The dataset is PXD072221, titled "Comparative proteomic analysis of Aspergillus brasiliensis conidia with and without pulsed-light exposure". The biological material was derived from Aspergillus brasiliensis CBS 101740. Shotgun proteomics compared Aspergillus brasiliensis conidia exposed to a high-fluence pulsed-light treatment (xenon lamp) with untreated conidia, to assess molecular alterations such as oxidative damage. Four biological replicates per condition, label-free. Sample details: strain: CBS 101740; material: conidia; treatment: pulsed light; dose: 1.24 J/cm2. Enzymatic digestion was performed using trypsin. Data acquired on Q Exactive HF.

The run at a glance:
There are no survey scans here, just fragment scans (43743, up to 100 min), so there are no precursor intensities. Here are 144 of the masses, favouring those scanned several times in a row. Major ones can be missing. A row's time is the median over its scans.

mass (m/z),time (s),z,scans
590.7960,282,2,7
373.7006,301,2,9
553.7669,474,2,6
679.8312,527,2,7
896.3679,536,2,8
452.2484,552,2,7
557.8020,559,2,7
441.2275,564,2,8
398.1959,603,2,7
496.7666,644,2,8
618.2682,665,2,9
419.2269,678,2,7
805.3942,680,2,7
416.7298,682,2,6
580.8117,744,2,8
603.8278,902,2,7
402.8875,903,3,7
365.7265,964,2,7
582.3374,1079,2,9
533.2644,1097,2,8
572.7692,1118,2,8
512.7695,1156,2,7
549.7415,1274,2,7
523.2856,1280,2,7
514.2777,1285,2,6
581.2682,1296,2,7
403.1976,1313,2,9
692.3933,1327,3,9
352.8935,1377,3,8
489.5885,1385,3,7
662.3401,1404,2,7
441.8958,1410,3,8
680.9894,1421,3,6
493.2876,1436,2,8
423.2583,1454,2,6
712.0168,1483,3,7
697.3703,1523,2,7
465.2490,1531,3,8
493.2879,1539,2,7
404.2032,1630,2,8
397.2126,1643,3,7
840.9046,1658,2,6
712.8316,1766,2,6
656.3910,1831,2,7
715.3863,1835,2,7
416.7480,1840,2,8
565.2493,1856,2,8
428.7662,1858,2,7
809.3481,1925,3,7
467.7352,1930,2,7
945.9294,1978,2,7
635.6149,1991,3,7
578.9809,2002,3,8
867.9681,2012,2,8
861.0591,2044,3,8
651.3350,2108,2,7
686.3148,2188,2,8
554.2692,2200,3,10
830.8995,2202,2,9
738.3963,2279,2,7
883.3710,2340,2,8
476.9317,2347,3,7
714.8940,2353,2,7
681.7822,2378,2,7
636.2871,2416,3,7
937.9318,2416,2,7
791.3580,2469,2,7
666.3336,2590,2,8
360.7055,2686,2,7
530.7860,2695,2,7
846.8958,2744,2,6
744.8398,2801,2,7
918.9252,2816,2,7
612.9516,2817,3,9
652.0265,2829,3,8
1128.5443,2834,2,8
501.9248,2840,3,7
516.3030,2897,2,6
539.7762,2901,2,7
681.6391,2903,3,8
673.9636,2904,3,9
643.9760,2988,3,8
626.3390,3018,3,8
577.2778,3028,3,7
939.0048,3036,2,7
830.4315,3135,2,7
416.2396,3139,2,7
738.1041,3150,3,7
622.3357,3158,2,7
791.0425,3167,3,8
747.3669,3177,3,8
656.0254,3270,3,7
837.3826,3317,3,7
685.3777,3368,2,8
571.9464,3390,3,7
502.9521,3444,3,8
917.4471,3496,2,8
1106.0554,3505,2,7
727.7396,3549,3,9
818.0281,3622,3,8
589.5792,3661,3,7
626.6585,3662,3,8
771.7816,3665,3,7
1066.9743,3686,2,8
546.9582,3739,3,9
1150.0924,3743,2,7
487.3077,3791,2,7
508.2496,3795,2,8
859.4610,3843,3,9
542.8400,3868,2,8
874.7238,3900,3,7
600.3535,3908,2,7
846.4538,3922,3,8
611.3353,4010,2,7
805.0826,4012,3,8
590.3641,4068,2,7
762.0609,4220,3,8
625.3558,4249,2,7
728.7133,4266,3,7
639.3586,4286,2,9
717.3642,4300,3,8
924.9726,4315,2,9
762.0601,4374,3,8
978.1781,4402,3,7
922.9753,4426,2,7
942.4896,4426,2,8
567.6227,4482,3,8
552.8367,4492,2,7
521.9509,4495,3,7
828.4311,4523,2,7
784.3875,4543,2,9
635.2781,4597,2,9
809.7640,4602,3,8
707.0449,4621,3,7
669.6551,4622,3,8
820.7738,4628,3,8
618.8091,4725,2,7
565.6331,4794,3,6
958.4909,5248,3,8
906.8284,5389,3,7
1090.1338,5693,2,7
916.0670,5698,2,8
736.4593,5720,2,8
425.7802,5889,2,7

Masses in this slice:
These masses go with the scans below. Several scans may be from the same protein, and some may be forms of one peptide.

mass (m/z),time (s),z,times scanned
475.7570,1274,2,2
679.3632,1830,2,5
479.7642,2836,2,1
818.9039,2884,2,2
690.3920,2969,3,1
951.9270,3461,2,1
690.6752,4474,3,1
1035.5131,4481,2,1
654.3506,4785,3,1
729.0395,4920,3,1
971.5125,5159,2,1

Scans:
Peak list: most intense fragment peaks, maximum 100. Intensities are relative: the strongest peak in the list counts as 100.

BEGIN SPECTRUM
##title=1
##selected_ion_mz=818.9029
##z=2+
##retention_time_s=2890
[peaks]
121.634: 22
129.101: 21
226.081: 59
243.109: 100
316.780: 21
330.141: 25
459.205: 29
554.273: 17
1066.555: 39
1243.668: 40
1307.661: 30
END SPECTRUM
Peaks accounted for: 1066.56 -> y9, 1307.66 -> y12 +PGS, 243.11 -> b2 +NQ, 330.14 -> b3 +S, 129.10 -> y1-H2O, 1243.67 -> y12-CH4SO, 226.08 -> b2-NH3
Sequence: NQSPGSPQLSIM(ox)SFK
Conf.: toss-up

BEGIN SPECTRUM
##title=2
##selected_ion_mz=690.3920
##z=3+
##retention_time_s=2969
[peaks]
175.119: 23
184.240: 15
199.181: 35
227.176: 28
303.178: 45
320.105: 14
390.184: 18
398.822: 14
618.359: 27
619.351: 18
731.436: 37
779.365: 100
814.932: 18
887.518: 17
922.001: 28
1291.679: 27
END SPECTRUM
Peaks accounted for: 175.12 -> y1 +R, 618.36 -> y5, 731.44 -> y6 +L, 887.52 -> y8 +GV, 1291.68 -> y12, 814.93 -> y15++ +THV, 922.00 -> y17++ +TI, 227.18 -> b2 +II, 199.18 -> a2
Sequence: IITITHVDTSTGVLSDIKR
Conf.: very likely

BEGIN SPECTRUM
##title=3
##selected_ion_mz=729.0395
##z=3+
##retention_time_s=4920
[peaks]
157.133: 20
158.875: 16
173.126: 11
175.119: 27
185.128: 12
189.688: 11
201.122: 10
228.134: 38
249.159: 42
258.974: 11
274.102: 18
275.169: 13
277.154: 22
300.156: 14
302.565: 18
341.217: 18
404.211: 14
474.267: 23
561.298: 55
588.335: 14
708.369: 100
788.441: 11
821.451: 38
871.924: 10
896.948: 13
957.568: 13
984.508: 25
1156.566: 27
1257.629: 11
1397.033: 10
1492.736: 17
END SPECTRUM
Peaks accounted for: 175.12 -> y1 +R, 474.27 -> y4 +GLE, 561.30 -> y5 +S, 708.37 -> y6 +F, 821.45 -> y7 +L, 984.51 -> y8 +Y, 1156.57 -> y10 +GD, 228.13 -> b2 +LN, 341.22 -> b3 +L, 249.16 -> internal YL-CO, 274.10 -> internal TGD, 277.15 -> internal YL, 300.16 -> internal GLE
Sequence: LNLVENTAATGDYLFSGLER selected as M+2
Conf.: near certain

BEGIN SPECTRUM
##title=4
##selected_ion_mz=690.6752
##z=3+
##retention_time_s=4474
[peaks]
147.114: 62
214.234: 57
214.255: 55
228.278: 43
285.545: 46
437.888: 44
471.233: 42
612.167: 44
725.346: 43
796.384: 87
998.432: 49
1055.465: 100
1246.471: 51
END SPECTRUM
Peaks accounted for: 147.11 -> y1 +K, 725.35 -> y6, 796.38 -> y7 +A, 1055.47 -> y10 +GSD
Sequence: GLNQVFTALAGSDANETAYK
Conf.: very likely

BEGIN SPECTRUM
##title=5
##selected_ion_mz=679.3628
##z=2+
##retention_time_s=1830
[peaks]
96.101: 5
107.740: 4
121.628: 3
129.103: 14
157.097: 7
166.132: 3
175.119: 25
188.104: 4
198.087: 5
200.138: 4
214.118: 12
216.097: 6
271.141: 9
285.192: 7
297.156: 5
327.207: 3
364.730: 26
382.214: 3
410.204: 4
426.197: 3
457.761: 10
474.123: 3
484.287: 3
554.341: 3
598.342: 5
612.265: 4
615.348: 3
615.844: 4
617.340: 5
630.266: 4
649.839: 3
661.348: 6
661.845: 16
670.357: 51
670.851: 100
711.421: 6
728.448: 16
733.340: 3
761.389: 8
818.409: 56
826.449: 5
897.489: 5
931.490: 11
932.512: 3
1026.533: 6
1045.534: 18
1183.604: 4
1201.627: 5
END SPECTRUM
Peaks accounted for: 175.12 -> y1 +R, 617.34 -> y6, 761.39 -> y8 +GS, 818.41 -> y9 +G, 931.49 -> y10 +I, 1045.53 -> y11 +N, 1201.63 -> y13 +GV, 157.10 -> b2 +GV, 214.12 -> b3 +G, 1183.60 -> b14, 410.20 -> b5-NH3, 129.10 -> a2, 670.36 -> parent-H2O++, 670.85 -> parent-NH3++, 188.10 -> internal QS-CO, 198.09 -> internal QS-H2O, 216.10 -> internal QS, 271.14 -> internal GVN
Sequence: GVGVNIGGSGQSAVR
Conf.: near certain

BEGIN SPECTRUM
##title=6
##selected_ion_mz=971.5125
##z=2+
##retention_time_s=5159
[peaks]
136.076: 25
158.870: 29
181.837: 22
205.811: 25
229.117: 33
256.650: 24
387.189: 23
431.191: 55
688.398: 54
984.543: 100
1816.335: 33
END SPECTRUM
Peaks accounted for: 688.40 -> y6, 984.54 -> y9 +PQA, 229.12 -> b2 +LD, 431.19 -> internal PAFD
Sequence: LDIPAFDWPQAPFPSLK
Conf.: toss-up

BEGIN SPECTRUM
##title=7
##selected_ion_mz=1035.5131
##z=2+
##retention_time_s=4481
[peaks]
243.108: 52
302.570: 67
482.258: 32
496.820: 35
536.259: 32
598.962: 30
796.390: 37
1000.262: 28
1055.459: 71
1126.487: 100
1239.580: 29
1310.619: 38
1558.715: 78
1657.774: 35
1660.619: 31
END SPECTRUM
Peaks accounted for: 482.26 -> y4, 796.39 -> y7 +ANE, 1055.46 -> y10 +GSD, 1126.49 -> y11 +A, 1239.58 -> y12 +L, 1310.62 -> y13 +A, 1558.72 -> y15 +FT, 1657.77 -> y16 +V, 243.11 -> internal NQ
Sequence: GLNQVFTALAGSDANETAYK
Conf.: very likely

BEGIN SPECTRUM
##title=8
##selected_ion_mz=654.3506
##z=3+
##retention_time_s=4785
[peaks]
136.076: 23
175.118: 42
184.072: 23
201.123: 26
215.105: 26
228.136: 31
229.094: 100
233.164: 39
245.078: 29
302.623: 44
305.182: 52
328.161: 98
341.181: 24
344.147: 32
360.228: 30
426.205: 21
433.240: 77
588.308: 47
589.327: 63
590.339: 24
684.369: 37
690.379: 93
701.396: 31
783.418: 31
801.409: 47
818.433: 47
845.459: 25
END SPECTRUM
Peaks accounted for: 305.18 -> y3 +TGK, 433.24 -> y5 +GA, 589.33 -> y7 +GV, 690.38 -> y8 +T, 818.43 -> y9 +Q, 229.09 -> b2 +NN, 328.16 -> b3 +V, 588.31 -> b5 +LF, 701.40 -> b6 +I, 801.41 -> y9-NH3, 684.37 -> b6-NH3, 228.14 -> internal VQ, 245.08 -> internal DE, 344.15 -> internal VDE, 360.23 -> internal VLF
Sequence: NNVLFIVDEVQTGVGATGK
Conf.: near certain

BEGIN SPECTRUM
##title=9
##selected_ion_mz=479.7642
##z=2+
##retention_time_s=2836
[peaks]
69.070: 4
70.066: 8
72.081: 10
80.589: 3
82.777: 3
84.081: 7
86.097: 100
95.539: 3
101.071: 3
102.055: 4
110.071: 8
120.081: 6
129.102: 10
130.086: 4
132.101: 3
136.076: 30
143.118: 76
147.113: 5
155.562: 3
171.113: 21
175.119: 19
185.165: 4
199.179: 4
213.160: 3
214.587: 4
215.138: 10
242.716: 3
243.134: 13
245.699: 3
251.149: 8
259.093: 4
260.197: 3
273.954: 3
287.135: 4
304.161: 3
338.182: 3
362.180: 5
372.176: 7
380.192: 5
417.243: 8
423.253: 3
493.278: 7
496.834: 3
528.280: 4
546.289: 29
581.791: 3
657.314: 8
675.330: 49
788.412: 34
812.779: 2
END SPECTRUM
Peaks accounted for: 175.12 -> y1 +R, 304.16 -> y2 +E, 417.24 -> y3 +I, 546.29 -> y4 +E, 675.33 -> y5 +E, 788.41 -> y6 +I, 171.11 -> b2 +GI, 287.14 -> y2-NH3, 528.28 -> y4-H2O, 657.31 -> y5-H2O, 143.12 -> a2, 215.14 -> internal IE-CO, 243.13 -> internal IE, 259.09 -> internal EE, 372.18 -> internal IEE, 86.10 -> immonium L/I, 102.06 -> immonium E
Sequence: GIIEEIER
Conf.: near certain

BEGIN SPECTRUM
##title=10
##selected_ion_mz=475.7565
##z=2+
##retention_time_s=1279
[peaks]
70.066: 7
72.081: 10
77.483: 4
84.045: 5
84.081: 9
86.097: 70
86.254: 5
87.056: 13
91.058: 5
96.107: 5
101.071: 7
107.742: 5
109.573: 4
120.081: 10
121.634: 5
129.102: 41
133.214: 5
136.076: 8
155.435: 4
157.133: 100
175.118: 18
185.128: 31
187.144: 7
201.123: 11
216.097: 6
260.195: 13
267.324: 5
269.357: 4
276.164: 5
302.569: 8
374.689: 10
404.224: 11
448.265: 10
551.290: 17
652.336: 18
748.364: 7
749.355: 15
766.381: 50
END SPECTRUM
Peaks accounted for: 175.12 -> y1 +R, 276.16 -> y2 +T, 404.22 -> y3 +Q, 551.29 -> y4 +F, 652.34 -> y5 +T, 766.38 -> y6 +N, 185.13 -> b2 +AL, 748.36 -> y6-H2O, 749.36 -> y6-NH3, 374.69 -> y6-H2O++, 157.13 -> a2, 216.10 -> internal NT, 84.05 -> immonium Q-NH3, 86.10 -> immonium L/I, 87.06 -> immonium N, 101.07 -> immonium Q, 120.08 -> immonium F
Sequence: ALNTFQTR
Conf.: near certain

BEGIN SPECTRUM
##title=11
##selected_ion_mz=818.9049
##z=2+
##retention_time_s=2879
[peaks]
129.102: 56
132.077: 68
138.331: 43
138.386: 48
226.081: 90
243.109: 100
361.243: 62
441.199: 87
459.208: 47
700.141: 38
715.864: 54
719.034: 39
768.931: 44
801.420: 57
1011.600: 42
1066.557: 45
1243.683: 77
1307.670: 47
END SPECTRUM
Peaks accounted for: 1066.56 -> y9, 1307.67 -> y12 +PGS, 243.11 -> b2 +NQ, 129.10 -> y1-H2O, 226.08 -> b2-NH3
Sequence: NQSPGSPQLSIM(ox)SFK
Conf.: toss-up

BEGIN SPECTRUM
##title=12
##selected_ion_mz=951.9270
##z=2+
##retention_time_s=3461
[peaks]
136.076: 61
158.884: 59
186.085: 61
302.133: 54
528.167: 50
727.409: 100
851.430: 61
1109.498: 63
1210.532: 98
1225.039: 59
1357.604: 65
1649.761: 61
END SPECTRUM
Peaks accounted for: 851.43 -> y7, 1109.50 -> y9 +EE, 1210.53 -> y10 +T, 1357.60 -> y11 +F, 186.09 -> b3 +GGA, 302.13 -> internal AET
Sequence: GGAETEFTEEELETTMK selected as M+1
Conf.: very likely

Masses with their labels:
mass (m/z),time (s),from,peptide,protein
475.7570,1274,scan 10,ALNTFQTR,alanine--glyoxylate transaminase (A0A1L9UR42)
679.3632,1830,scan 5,GVGVNIGGSGQSAVR,4-aminobutyrate aminotransferase (A0A1L9UAE8)
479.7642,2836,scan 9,GIIEEIER,4-aminobutyrate aminotransferase (A0A1L9UAE8)
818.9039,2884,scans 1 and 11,NQSPGSPQLSIM(ox)SFK (uncertain),"4-aminobutyrate aminotransferase (A0A1L9UAE8), if the peptide is right"
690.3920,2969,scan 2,IITITHVDTSTGVLSDIKR,alanine--glyoxylate transaminase (A0A1L9UR42)
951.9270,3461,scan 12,GGAETEFTEEELETTMK selected as M+1,4-aminobutyrate aminotransferase (A0A1L9UAE8)
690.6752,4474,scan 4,GLNQVFTALAGSDANETAYK,4-aminobutyrate aminotransferase (A0A1L9UAE8)
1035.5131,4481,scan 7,GLNQVFTALAGSDANETAYK,4-aminobutyrate aminotransferase (A0A1L9UAE8)
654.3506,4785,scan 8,NNVLFIVDEVQTGVGATGK,4-aminobutyrate aminotransferase (A0A1L9UAE8)
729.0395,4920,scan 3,LNLVENTAATGDYLFSGLER selected as M+2,4-aminobutyrate aminotransferase (A0A1L9UAE8)
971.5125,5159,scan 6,LDIPAFDWPQAPFPSLK (uncertain),"4-aminobutyrate aminotransferase (A0A1L9UAE8), if the peptide is right"

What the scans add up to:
- Scans 2 and 10: 2 peptides of alanine--glyoxylate transaminase (ASPBRDRAFT_41831, A0A1L9UR42). These scans cover residues 137-155 and 215-222 of its 386 residues.
- Scans 3, 4, 5, 7, 8, 9 and 12: 6 peptides of 4-aminobutyrate aminotransferase (ASPBRDRAFT_133004, A0A1L9UAE8). These scans cover residues 154-173, 185-201, 318-336, 394-421 and 458-472 of its 498 residues. Scans 1, 6 and 11 may belong here too.